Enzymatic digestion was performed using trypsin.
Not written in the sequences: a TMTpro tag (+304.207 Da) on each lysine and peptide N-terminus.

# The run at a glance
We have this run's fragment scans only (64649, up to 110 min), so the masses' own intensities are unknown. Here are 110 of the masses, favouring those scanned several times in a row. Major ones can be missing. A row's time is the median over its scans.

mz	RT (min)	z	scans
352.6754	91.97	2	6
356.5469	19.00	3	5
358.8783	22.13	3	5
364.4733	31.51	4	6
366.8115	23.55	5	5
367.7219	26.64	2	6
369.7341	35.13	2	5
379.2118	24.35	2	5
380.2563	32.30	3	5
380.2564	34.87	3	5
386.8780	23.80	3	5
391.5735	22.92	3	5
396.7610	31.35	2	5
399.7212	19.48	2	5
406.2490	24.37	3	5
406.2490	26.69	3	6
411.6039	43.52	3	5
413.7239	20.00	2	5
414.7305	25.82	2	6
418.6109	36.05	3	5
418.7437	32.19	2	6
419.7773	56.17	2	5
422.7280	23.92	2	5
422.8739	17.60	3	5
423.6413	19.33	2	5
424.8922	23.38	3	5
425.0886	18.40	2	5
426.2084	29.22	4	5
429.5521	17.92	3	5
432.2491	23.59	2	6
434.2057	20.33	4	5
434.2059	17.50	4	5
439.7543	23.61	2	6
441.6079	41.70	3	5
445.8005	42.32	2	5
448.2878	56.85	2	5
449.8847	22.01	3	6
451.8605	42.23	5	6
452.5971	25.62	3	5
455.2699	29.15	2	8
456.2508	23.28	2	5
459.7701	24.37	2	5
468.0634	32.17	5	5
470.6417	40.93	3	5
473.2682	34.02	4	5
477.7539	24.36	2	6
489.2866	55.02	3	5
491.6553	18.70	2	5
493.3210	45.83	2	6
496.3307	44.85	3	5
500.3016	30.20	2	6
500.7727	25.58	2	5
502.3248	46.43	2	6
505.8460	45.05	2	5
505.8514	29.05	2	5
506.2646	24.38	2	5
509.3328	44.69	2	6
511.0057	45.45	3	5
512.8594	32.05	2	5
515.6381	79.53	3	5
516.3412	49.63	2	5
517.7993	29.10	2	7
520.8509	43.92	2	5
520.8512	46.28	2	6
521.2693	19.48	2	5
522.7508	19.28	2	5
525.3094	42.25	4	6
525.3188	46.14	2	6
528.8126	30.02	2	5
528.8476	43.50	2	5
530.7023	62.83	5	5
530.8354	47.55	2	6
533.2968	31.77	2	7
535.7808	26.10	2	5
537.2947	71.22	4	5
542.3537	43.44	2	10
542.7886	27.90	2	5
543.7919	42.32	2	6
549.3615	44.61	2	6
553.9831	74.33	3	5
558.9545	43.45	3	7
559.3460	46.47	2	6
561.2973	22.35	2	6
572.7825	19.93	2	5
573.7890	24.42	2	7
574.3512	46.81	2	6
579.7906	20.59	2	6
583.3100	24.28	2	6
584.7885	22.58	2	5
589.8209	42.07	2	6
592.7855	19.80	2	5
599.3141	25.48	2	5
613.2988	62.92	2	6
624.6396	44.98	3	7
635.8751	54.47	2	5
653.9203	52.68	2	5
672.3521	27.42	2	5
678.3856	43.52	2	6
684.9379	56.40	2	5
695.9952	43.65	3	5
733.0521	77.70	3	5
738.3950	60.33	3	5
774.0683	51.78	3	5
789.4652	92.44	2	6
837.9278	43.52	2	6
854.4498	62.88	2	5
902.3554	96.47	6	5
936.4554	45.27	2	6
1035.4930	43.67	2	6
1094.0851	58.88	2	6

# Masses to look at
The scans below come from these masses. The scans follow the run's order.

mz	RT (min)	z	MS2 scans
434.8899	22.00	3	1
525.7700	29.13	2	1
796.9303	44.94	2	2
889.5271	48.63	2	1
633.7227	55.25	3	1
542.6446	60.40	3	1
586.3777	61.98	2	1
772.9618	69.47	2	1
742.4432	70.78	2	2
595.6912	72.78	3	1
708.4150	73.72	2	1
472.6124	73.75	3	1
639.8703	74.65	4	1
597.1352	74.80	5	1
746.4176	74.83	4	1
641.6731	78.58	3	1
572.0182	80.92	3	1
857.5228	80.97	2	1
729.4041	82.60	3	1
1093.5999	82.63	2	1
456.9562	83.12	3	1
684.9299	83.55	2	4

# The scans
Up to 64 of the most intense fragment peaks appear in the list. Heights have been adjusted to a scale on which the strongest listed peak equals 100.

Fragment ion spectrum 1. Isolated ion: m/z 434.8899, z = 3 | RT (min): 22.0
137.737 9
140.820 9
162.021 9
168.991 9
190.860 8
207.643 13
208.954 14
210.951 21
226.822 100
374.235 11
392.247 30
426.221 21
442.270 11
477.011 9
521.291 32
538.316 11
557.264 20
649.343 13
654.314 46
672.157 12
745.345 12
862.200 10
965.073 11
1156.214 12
Ion assignments: 426.221 y3; 557.264 y4; 654.314 y5; 392.247 b1; 521.291 b2; 649.343 b3
Plausible peptides:
1) SEQPMNHR | 99%

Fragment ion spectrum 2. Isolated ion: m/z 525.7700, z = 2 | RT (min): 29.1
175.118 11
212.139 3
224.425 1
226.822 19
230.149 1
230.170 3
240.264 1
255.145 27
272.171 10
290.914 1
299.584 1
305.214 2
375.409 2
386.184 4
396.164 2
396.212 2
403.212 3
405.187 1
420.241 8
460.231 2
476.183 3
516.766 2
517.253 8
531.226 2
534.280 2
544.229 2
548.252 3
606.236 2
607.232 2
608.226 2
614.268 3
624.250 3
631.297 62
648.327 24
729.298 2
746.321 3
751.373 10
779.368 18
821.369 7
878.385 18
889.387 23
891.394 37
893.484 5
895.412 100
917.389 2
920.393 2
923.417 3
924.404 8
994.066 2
Ion assignments: 175.118 y1; 272.171 y2; 403.212 y3; 460.231 y4; 517.253 y5; 631.297 y6; 420.241 b1; 534.280 b2; 648.327 b4; 779.368 b5; 255.145 y2-NH3; 386.184 y3-NH3; 614.268 y6-NH3; 751.373 a5; 516.766 prec-H2O++; 305.214 intact tag
Plausible peptides:
1) DNGGMPR | 99%

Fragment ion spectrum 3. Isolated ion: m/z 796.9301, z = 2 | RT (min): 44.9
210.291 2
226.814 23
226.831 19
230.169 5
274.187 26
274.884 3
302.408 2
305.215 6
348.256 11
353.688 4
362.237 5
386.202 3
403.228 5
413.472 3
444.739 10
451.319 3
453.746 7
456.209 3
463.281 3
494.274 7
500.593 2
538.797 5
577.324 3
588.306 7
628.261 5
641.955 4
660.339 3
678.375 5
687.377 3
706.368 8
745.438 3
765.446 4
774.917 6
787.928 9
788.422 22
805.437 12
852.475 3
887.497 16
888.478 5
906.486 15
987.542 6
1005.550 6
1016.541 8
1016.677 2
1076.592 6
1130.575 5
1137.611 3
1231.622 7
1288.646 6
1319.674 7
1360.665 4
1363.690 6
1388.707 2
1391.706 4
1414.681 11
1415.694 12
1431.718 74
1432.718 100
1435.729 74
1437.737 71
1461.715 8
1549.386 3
Ion assignments: 274.187 y2; 403.228 y3; 588.306 y5; 687.377 y6; 788.422 y7; 887.497 y8; 1016.541 y9; 1130.575 y10; 1231.622 y11; 362.237 b1; 463.281 b2; 577.324 b3; 706.368 b4; 805.437 b5; 906.486 b6; 1005.550 b7; 1076.592 b8; 1319.674 b10; 386.202 y3-NH3; 888.478 b6-H2O; 987.542 b7-H2O; 678.375 a4; 787.928 prec-H2O++; 305.215 intact tag
Plausible peptides:
1) GTNEVTVANEVR | 99%

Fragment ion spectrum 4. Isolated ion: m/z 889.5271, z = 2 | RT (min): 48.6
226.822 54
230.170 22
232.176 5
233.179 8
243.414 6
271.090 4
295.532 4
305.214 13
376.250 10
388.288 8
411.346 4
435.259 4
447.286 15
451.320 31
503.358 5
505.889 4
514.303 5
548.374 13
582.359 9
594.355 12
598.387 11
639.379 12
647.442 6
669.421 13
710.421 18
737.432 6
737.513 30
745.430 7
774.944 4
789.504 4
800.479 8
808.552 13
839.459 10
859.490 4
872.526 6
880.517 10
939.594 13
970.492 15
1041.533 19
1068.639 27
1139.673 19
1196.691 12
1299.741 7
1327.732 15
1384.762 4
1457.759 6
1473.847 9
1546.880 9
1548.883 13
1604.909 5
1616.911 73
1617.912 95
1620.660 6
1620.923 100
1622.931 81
Ion assignments: 451.320 y1; 582.359 y2; 639.379 y3; 710.421 y4; 839.459 y5; 970.492 y6; 1041.533 y7; 737.513 b1; 808.552 b2; 939.594 b3; 1068.639 b4; 1139.673 b5; 1196.691 b6; 1327.732 b7; 1299.741 a7; 880.517 prec-H2O++; 305.214 intact tag
Plausible peptides:
1) KAMEAGMK | 99%

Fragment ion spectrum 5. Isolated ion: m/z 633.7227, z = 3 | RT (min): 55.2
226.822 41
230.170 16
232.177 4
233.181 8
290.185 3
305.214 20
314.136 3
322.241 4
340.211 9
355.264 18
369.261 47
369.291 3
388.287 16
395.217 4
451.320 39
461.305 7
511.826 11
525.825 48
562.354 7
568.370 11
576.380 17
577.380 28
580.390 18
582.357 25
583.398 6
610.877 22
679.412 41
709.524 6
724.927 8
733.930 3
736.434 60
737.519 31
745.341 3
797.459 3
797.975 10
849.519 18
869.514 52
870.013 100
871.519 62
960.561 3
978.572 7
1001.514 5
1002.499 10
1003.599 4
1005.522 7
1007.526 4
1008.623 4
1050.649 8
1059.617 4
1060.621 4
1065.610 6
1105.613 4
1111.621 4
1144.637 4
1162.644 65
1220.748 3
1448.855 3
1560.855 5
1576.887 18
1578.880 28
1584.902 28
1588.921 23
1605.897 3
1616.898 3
Ion assignments: 451.320 y1; 582.357 y2; 679.412 y3; 340.211 y3++; 736.434 y4; 849.519 y5; 978.572 y6; 1162.644 y8; 737.519 b1; 369.261 b1++; 461.305 b3++; 1050.649 b4; 525.825 b4++; 1220.748 b6; 610.877 b6++; 1448.855 b8; 724.927 b8++; 960.561 y6-H2O; 1144.637 y8-H2O; 709.524 a1; 314.136 internal-PSE; 305.214 intact tag
Plausible peptides:
1) KPSELGPMK | 99%

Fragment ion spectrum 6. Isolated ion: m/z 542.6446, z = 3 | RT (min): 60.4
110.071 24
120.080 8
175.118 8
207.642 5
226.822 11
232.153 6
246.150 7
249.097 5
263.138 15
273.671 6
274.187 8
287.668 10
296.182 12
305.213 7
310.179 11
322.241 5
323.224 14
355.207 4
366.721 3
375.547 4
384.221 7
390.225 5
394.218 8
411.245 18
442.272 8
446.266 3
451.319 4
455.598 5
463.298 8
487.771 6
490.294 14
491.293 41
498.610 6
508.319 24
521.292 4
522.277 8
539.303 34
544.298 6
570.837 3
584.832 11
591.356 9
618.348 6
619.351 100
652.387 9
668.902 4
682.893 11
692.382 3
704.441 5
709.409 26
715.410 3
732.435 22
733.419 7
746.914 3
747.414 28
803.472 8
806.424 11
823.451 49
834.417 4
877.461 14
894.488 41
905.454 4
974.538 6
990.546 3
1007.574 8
Ion assignments: 175.118 y1; 274.187 y2; 411.245 y3; 539.303 y4; 652.387 y5; 709.409 y6; 355.207 y6++; 823.451 y7; 894.488 y8; 1007.574 y9; 491.293 b1; 619.351 b2; 732.435 b3; 803.472 b4; 974.538 b6; 394.218 y3-NH3; 521.292 y4-H2O; 522.277 y4-NH3; 692.382 y6-NH3; 806.424 y7-NH3; 877.461 y8-NH3; 990.546 y9-NH3; 715.410 b3-NH3; 463.298 a1; 591.356 a2; 704.441 a3; 110.071 immonium H; 305.213 intact tag
Plausible peptides:
1) WQIANGIQHVR | 99%

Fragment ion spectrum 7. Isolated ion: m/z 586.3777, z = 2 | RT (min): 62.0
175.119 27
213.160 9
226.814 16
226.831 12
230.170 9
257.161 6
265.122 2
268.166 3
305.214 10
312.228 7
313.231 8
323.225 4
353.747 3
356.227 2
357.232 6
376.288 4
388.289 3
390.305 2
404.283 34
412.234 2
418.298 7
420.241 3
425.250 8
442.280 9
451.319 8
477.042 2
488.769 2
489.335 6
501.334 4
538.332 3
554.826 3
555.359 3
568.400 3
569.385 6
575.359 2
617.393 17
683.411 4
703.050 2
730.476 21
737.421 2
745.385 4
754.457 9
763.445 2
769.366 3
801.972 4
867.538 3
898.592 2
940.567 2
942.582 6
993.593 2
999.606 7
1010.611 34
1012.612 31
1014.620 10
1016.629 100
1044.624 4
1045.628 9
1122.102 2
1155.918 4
Ion assignments: 175.119 y1; 442.280 y4; 555.359 y5; 754.457 y7; 418.298 b1; 489.335 b2; 617.393 b3; 730.476 b4; 425.250 y4-NH3; 538.332 y5-NH3; 390.305 a1; 268.166 internal-PVA; 305.214 intact tag
Plausible peptides:
1) LAQLPVAR | 99%

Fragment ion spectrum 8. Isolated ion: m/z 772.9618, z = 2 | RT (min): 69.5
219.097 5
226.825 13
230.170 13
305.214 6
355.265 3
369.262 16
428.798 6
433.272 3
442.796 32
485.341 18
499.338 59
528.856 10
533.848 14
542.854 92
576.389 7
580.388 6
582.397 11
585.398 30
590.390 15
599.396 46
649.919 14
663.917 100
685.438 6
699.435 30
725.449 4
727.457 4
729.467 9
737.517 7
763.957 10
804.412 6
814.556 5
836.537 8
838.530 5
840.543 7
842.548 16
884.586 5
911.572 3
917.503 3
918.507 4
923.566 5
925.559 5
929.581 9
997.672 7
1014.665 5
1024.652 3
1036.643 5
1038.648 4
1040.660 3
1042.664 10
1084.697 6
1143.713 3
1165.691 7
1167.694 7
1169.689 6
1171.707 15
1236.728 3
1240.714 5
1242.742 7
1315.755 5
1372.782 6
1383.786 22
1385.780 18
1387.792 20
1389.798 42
Ion assignments: 219.097 y2; 737.517 b1; 884.586 b2; 997.672 b3; 1084.697 b4; 542.854 b4++; 599.396 b5++; 663.917 b6++; 699.435 b7++; 533.848 b4-H2O++; 590.390 b5-H2O++; 763.957 prec-H2O++; 305.214 intact tag
Plausible peptides:
1) KFISIEAE | 98%

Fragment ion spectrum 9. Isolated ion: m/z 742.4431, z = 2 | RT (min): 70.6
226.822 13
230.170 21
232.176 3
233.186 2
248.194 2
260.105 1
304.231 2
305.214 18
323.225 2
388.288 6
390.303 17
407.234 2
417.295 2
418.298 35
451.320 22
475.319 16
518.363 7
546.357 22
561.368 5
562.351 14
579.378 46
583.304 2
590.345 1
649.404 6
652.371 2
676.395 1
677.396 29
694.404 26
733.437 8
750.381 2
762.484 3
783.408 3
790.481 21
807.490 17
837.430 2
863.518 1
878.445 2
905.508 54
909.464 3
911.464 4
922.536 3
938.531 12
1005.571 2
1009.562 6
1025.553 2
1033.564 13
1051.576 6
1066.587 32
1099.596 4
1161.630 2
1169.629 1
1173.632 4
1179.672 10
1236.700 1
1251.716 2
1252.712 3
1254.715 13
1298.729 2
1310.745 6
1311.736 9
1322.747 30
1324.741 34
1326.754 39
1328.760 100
Ion assignments: 451.320 y1; 579.378 y2; 694.404 y3; 807.490 y4; 938.531 y5; 1009.562 y6; 1066.587 y7; 418.298 b1; 475.319 b2; 546.357 b3; 677.396 b4; 790.481 b5; 905.508 b6; 1033.564 b7; 561.368 y2-H2O; 562.351 y2-NH3; 676.395 y3-H2O; 390.303 a1; 518.363 a3; 649.404 a4; 762.484 a5; 1005.571 a7; 733.437 prec-H2O++; 260.105 internal-GAM; 305.214 intact tag
Plausible peptides:
1) LGAMLDQK | 99%

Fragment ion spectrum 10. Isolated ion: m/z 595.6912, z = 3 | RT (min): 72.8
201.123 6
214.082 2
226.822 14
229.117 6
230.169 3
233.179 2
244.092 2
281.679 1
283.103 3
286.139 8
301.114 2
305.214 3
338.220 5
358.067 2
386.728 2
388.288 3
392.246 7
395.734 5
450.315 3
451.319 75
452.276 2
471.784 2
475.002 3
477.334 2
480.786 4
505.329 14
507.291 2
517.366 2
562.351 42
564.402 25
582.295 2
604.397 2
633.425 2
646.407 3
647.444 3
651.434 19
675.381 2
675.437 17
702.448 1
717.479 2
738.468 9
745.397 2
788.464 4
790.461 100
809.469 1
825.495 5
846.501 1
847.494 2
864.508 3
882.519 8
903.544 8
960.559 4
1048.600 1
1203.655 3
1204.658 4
Ion assignments: 451.319 y1; 564.402 y2; 651.434 y3; 738.468 y4; 825.495 y5; 882.519 y6; 392.246 b1; 505.329 b2; 562.351 b3; 675.437 b4; 790.461 b5; 903.544 b6; 960.559 b7; 633.425 y3-H2O; 864.508 y6-H2O; 1203.655 b10-H2O; 477.334 a2; 647.444 a4; 201.123 internal-SI; 229.117 internal-ID; 286.139 internal-GID; 305.214 intact tag; 1204.658 b10-H2O isotope
Plausible peptides:
1) SLGIDIGSSSIK | 99%

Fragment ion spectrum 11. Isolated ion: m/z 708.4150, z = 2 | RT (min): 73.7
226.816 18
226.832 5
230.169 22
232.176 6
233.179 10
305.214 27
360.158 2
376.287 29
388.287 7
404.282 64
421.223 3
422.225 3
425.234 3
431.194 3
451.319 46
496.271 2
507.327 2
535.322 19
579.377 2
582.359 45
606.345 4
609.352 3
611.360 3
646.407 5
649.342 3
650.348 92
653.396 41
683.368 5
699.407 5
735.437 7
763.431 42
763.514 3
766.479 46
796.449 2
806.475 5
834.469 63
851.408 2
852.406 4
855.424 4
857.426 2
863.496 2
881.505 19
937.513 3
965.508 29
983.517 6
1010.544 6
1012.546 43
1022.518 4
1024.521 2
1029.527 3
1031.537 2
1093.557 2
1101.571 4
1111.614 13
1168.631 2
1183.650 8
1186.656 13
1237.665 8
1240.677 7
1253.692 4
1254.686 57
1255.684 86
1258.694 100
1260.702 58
Ion assignments: 451.319 y1; 582.359 y2; 653.396 y3; 766.479 y4; 881.505 y5; 1012.546 y6; 404.282 b1; 535.322 b2; 650.348 b3; 763.431 b4; 834.469 b5; 965.508 b6; 863.496 y5-H2O; 376.287 a1; 507.327 a2; 735.437 a4; 806.475 a5; 937.513 a6; 699.407 prec-H2O++; 360.158 internal-MDL; 431.194 internal-MDLA; 305.214 intact tag
Plausible peptides:
1) VMDLAMK | 99%

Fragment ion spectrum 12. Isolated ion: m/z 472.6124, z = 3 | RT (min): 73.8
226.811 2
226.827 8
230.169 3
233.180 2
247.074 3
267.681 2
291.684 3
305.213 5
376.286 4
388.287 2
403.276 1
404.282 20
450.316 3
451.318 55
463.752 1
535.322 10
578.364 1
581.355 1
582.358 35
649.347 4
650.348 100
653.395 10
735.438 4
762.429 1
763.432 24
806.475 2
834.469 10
The same neutral mass as scan 11, in a different charge state and at about the same time. Shared peaks include that scan's b1, b2, b3, b4, b5, y1, y2 and y3.
Ion assignments: 451.318 y1; 582.358 y2; 291.684 y2++; 653.395 y3; 404.282 b1; 535.322 b2; 650.348 b3; 763.432 b4; 834.469 b5; 376.286 a1; 735.438 a4; 806.475 a5; 247.074 internal-MD; 305.213 intact tag
Plausible peptides:
1) VMDLAMK | 99%

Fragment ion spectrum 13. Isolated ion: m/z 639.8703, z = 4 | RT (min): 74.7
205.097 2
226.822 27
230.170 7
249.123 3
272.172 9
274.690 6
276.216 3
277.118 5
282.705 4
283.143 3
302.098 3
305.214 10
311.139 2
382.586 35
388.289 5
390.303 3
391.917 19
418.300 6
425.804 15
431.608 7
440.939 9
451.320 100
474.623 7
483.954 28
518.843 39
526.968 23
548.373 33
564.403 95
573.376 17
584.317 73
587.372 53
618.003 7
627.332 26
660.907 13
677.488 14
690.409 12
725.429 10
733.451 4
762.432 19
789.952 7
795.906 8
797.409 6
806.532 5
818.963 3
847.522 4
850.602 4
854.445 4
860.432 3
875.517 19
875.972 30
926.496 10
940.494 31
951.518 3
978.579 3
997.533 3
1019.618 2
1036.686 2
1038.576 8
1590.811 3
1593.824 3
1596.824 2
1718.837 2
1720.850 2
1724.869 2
Ion assignments: 451.320 y1; 564.403 y2; 282.705 y2++; 677.488 y3; 806.532 y4; 978.579 y6; 418.300 b1; 850.602 b2; 425.804 b2++; 1036.686 b3; 518.843 b3++; 587.372 b4++; 391.917 b4+++; 660.907 b5++; 440.939 b5+++; 725.429 b6++; 483.954 b6+++; 789.952 b7++; 526.968 b7+++; 875.972 b9++; 584.317 b9+++; 940.494 b10++; 627.332 b10+++; 390.303 a1; 249.123 internal-FE-CO; 277.118 internal-FE; 302.098 internal-EGD; 305.214 intact tag
Plausible peptides:
1) IKWHFEEGDEILK | 99%

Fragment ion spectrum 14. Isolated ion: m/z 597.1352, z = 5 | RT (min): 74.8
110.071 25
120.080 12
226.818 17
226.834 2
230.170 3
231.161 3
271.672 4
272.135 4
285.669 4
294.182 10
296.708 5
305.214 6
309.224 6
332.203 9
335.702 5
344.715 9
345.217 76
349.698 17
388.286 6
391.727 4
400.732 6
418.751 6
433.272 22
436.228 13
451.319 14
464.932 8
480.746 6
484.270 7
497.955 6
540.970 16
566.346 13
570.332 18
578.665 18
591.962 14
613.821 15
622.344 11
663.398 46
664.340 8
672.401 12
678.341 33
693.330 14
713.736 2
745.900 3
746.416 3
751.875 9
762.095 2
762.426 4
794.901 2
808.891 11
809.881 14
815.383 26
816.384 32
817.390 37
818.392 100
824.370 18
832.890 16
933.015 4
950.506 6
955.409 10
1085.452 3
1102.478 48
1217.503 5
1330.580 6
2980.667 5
Ion assignments: 451.319 y1; 566.346 y2; 663.398 y3; 332.203 y3++; 400.732 y4++; 745.900 y10++; 762.095 y14+++; 433.272 b1; 570.332 b2; 285.669 b2++; 349.698 b3++; 480.746 b5++; 464.932 b6+++; 497.955 b7+++; 540.970 b8+++; 578.665 b9+++; 933.015 b10++; 622.344 b10+++; 391.727 y4-H2O++; 110.071 immonium H; 120.080 immonium F; 305.214 intact tag; 762.426 y14+++ isotope
Plausible peptides:
1) QHQFDKVELMVFAHPDK | 99%
Probably mixed in: RLDFMMQEFNR (3+, m/z 597.64): 436.228 y3; 693.330 y5; 824.370 y6; 955.409 y7; 1102.478 y8; 1217.503 y9

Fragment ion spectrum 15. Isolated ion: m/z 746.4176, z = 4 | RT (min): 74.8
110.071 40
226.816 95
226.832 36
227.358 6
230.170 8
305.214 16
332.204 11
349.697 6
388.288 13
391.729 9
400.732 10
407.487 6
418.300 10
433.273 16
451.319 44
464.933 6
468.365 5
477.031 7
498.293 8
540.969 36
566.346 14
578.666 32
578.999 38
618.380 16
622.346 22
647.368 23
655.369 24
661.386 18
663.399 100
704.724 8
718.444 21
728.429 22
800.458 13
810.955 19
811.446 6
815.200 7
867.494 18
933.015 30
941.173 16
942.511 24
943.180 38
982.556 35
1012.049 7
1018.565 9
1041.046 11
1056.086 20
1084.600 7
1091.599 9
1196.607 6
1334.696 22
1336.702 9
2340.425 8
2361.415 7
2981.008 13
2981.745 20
Ion assignments: 451.319 y1; 566.346 y2; 663.399 y3; 332.204 y3++; 800.458 y4; 400.732 y4++; 1018.565 y6; 433.273 b1; 349.697 b3++; 464.933 b6+++; 810.955 b8++; 540.969 b8+++; 867.494 b9++; 578.666 b9+++; 933.015 b10++; 622.346 b10+++; 982.556 b11++; 655.369 b11+++; 1056.086 b12++; 1091.599 b13++; 391.729 y4-H2O++; 110.071 immonium H; 305.214 intact tag; 578.999 b9+++ isotope
Plausible peptides:
1) QHQFDKVELMVFAHPDK picked at isotope +1 | 99%

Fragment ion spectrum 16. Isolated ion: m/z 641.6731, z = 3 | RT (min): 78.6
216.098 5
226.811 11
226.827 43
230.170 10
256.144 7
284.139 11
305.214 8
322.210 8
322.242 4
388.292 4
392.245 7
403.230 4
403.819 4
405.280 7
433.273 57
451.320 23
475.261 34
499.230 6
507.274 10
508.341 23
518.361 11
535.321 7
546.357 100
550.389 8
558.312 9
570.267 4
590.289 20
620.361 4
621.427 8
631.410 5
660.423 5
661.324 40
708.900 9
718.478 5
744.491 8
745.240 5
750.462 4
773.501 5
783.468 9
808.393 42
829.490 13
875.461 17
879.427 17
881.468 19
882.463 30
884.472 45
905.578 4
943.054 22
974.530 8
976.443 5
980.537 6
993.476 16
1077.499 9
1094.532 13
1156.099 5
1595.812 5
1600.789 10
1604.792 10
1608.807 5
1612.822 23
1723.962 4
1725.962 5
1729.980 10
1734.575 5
Ion assignments: 475.261 y4; 590.289 y5; 661.324 y6; 808.393 y7; 879.427 y8; 993.476 y9; 1094.532 y10; 433.273 b1; 546.357 b2; 829.490 b4; 976.443 y9-NH3; 1077.499 y10-NH3; 405.280 a1; 518.361 a2; 216.098 internal-TN; 256.144 internal-PW-CO; 284.139 internal-PW; 499.230 internal-PWTN; 570.267 internal-PWTNA; 305.214 intact tag
Plausible peptides:
1) QLPWTNAFADAQTR | 99%

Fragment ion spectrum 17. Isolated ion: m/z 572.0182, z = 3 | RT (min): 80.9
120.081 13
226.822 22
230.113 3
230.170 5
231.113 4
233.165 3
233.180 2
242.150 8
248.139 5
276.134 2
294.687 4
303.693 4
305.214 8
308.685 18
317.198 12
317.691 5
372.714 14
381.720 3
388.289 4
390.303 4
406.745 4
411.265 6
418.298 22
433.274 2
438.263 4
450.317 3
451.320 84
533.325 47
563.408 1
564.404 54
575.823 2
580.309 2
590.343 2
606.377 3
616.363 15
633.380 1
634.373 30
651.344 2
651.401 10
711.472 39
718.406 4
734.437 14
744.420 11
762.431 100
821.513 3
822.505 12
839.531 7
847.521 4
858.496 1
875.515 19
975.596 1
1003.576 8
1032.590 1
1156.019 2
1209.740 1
Ion assignments: 451.320 y1; 564.404 y2; 711.472 y3; 839.531 y4; 418.298 b1; 533.325 b2; 634.373 b3; 762.431 b4; 875.515 b5; 1003.576 b6; 822.505 y4-NH3; 616.363 b3-H2O; 744.420 b4-H2O; 858.496 b5-NH3; 390.303 a1; 606.377 a3; 734.437 a4; 847.521 a5; 230.113 internal-TQ; 242.150 internal-QI; 248.139 internal-QF-CO; 276.134 internal-QF; 120.081 immonium F; 305.214 intact tag
Plausible peptides:
1) LDTQIQFLK | 99%

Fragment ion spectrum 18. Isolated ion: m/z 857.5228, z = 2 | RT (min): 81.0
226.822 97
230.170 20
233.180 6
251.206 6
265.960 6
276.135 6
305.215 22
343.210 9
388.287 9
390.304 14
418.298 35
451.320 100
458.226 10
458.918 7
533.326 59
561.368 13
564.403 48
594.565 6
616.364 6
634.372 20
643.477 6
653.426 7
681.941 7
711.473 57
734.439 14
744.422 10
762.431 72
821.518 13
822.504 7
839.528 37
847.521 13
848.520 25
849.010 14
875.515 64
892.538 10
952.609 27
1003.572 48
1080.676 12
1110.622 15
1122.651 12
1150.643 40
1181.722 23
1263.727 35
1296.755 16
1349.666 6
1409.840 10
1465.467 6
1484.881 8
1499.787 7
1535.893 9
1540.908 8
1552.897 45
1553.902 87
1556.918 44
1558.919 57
Same neutral mass as scan 17, at another charge and at about the same time. The peaks in common include that scan's b3, b4, b5, b6, y1, y2, y3 and y4.
Ion assignments: 451.320 y1; 564.403 y2; 711.473 y3; 839.528 y4; 952.609 y5; 1080.676 y6; 1181.722 y7; 1296.755 y8; 418.298 b1; 533.326 b2; 634.372 b3; 762.431 b4; 875.515 b5; 1003.572 b6; 1150.643 b7; 1263.727 b8; 821.518 y4-H2O; 822.504 y4-NH3; 616.364 b3-H2O; 744.422 b4-H2O; 390.304 a1; 734.439 a4; 847.521 a5; 1122.651 a7; 848.520 prec-H2O++; 849.010 prec-NH3++; 276.135 internal-QF; 458.226 internal-DTQI; 305.215 intact tag
Plausible peptides:
1) LDTQIQFLK | 99%

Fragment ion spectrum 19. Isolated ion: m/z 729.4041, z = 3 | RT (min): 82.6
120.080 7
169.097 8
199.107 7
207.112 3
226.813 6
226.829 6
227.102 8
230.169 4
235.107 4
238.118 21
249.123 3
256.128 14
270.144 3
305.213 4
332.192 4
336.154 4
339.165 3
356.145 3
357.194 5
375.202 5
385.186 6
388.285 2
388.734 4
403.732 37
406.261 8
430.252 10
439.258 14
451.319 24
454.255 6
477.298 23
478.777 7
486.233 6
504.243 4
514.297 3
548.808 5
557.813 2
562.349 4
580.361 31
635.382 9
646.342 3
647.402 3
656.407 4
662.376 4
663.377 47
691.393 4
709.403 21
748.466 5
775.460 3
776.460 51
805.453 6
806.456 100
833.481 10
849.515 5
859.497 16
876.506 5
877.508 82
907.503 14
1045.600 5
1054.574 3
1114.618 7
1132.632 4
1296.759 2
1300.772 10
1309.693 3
Ion assignments: 451.319 y1; 580.361 y2; 709.403 y3; 806.456 y4; 403.732 y4++; 907.503 y5; 454.255 y5++; 1054.574 y6; 1309.693 y9; 406.261 b1; 477.298 b2; 663.377 b3; 776.460 b4; 877.508 b5; 1045.600 b7; 1132.632 b8; 562.349 y2-H2O; 691.393 y3-H2O; 646.342 y9-H2O++; 859.497 b5-H2O; 1114.618 b8-H2O; 635.382 a3; 748.466 a4; 849.515 a5; 169.097 internal-PA; 199.107 internal-TP; 207.112 internal-SF-CO; 227.102 internal-PE; 235.107 internal-SF; 238.118 internal-PAS-H2O; 249.123 internal-FT; 256.128 internal-PAS; 270.144 internal-TPA; 336.154 internal-SFT; 356.145 internal-PEE; 504.243 internal-PASFT; 120.080 immonium F; 305.213 intact tag
Plausible peptides:
1) TAWLTPASFTPEEK | 99%

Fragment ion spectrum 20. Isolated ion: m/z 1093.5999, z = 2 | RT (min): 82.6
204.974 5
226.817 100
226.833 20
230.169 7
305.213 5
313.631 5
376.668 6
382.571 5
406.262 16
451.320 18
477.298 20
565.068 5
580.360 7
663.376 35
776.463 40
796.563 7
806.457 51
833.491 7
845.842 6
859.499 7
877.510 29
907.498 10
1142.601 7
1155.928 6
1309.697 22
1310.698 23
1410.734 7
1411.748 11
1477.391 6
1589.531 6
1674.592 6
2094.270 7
Same neutral mass as scan 19, in a different charge state and at about the same time. The peaks in common include that scan's b3, b4, b5, y1, y2, y4, y5 and y9.
Ion assignments: 451.320 y1; 580.360 y2; 806.457 y4; 907.498 y5; 1309.697 y9; 1410.734 y10; 406.262 b1; 477.298 b2; 663.376 b3; 776.463 b4; 877.510 b5; 859.499 b5-H2O; 305.213 intact tag; 1310.698 y9 isotope; 1411.748 y10 isotope
Plausible peptides:
1) TAWLTPASFTPEEK | 99%

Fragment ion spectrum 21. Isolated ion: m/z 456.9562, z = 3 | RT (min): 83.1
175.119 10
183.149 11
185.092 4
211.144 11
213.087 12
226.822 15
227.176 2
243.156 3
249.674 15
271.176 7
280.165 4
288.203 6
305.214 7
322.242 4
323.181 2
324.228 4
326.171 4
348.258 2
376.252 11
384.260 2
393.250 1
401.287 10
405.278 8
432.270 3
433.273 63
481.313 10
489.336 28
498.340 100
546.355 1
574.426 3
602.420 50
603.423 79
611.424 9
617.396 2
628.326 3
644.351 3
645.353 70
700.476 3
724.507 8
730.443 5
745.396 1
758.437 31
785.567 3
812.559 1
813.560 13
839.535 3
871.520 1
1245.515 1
Ion assignments: 175.119 y1; 288.203 y2; 401.287 y3; 498.340 y4; 249.674 y4++; 611.424 y5; 724.507 y6; 839.535 y7; 433.273 b1; 645.353 b3; 758.437 b4; 871.520 b5; 271.176 y2-NH3; 384.260 y3-NH3; 481.313 y4-NH3; 628.326 b3-NH3; 405.278 a1; 730.443 a4; 183.149 internal-IP-CO; 185.092 internal-PD-CO; 211.144 internal-IP; 213.087 internal-PD; 227.176 internal-LI; 324.228 internal-LIP; 326.171 internal-PDL; 305.214 intact tag
Plausible peptides:
1) QPDLIPLLR | 99%

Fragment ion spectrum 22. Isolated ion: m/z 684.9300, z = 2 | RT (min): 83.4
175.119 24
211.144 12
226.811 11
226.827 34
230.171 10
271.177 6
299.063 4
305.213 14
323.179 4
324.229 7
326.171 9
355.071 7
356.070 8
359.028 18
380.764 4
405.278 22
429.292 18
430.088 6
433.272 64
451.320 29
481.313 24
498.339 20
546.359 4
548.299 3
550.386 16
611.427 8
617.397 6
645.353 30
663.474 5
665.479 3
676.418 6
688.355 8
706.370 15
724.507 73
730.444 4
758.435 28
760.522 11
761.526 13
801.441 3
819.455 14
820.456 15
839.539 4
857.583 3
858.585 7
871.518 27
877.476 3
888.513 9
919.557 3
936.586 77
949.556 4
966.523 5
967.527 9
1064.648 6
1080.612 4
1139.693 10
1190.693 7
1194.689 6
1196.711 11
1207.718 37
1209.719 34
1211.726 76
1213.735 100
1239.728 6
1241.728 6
Same neutral mass as scan 21, at another charge and at about the same time. The peaks in common include scan 21's b3, b4, b5, y1, y4, y5, y6 and y7.
Ion assignments: 175.119 y1; 498.339 y4; 611.427 y5; 724.507 y6; 839.539 y7; 936.586 y8; 433.272 b1; 645.353 b3; 758.435 b4; 871.518 b5; 271.177 y2-NH3; 481.313 y4-NH3; 919.557 y8-NH3; 405.278 a1; 730.444 a4; 676.418 prec-NH3++; 324.229 internal-LIP; 326.171 internal-PDL; 305.213 intact tag
Plausible peptides:
1) QPDLIPLLR | 99%
Probably mixed in: ENGTIFLGGPPLVK (3+, m/z 684.08): 451.320 y1; 548.299 b2; 550.386 y2; 663.474 y3; 706.370 b4; 760.522 y4; 819.455 b5; 966.523 b6

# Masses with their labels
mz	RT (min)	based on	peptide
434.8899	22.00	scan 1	SEQPMNHR
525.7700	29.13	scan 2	DNGGMPR
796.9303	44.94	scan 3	GTNEVTVANEVR
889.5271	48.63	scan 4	KAMEAGMK
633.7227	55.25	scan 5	KPSELGPMK
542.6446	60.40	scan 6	WQIANGIQHVR
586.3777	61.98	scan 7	LAQLPVAR
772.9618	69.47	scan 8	KFISIEAE
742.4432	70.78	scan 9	LGAMLDQK
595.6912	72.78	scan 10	SLGIDIGSSSIK
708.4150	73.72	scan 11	VMDLAMK
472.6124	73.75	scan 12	VMDLAMK
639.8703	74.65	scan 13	IKWHFEEGDEILK
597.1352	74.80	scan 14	QHQFDKVELMVFAHPDK
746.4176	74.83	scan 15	QHQFDKVELMVFAHPDK picked at isotope +1
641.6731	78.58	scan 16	QLPWTNAFADAQTR
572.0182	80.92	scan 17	LDTQIQFLK
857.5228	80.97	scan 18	LDTQIQFLK
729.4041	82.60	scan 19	TAWLTPASFTPEEK
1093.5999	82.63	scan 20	TAWLTPASFTPEEK
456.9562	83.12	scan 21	QPDLIPLLR
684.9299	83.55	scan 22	QPDLIPLLR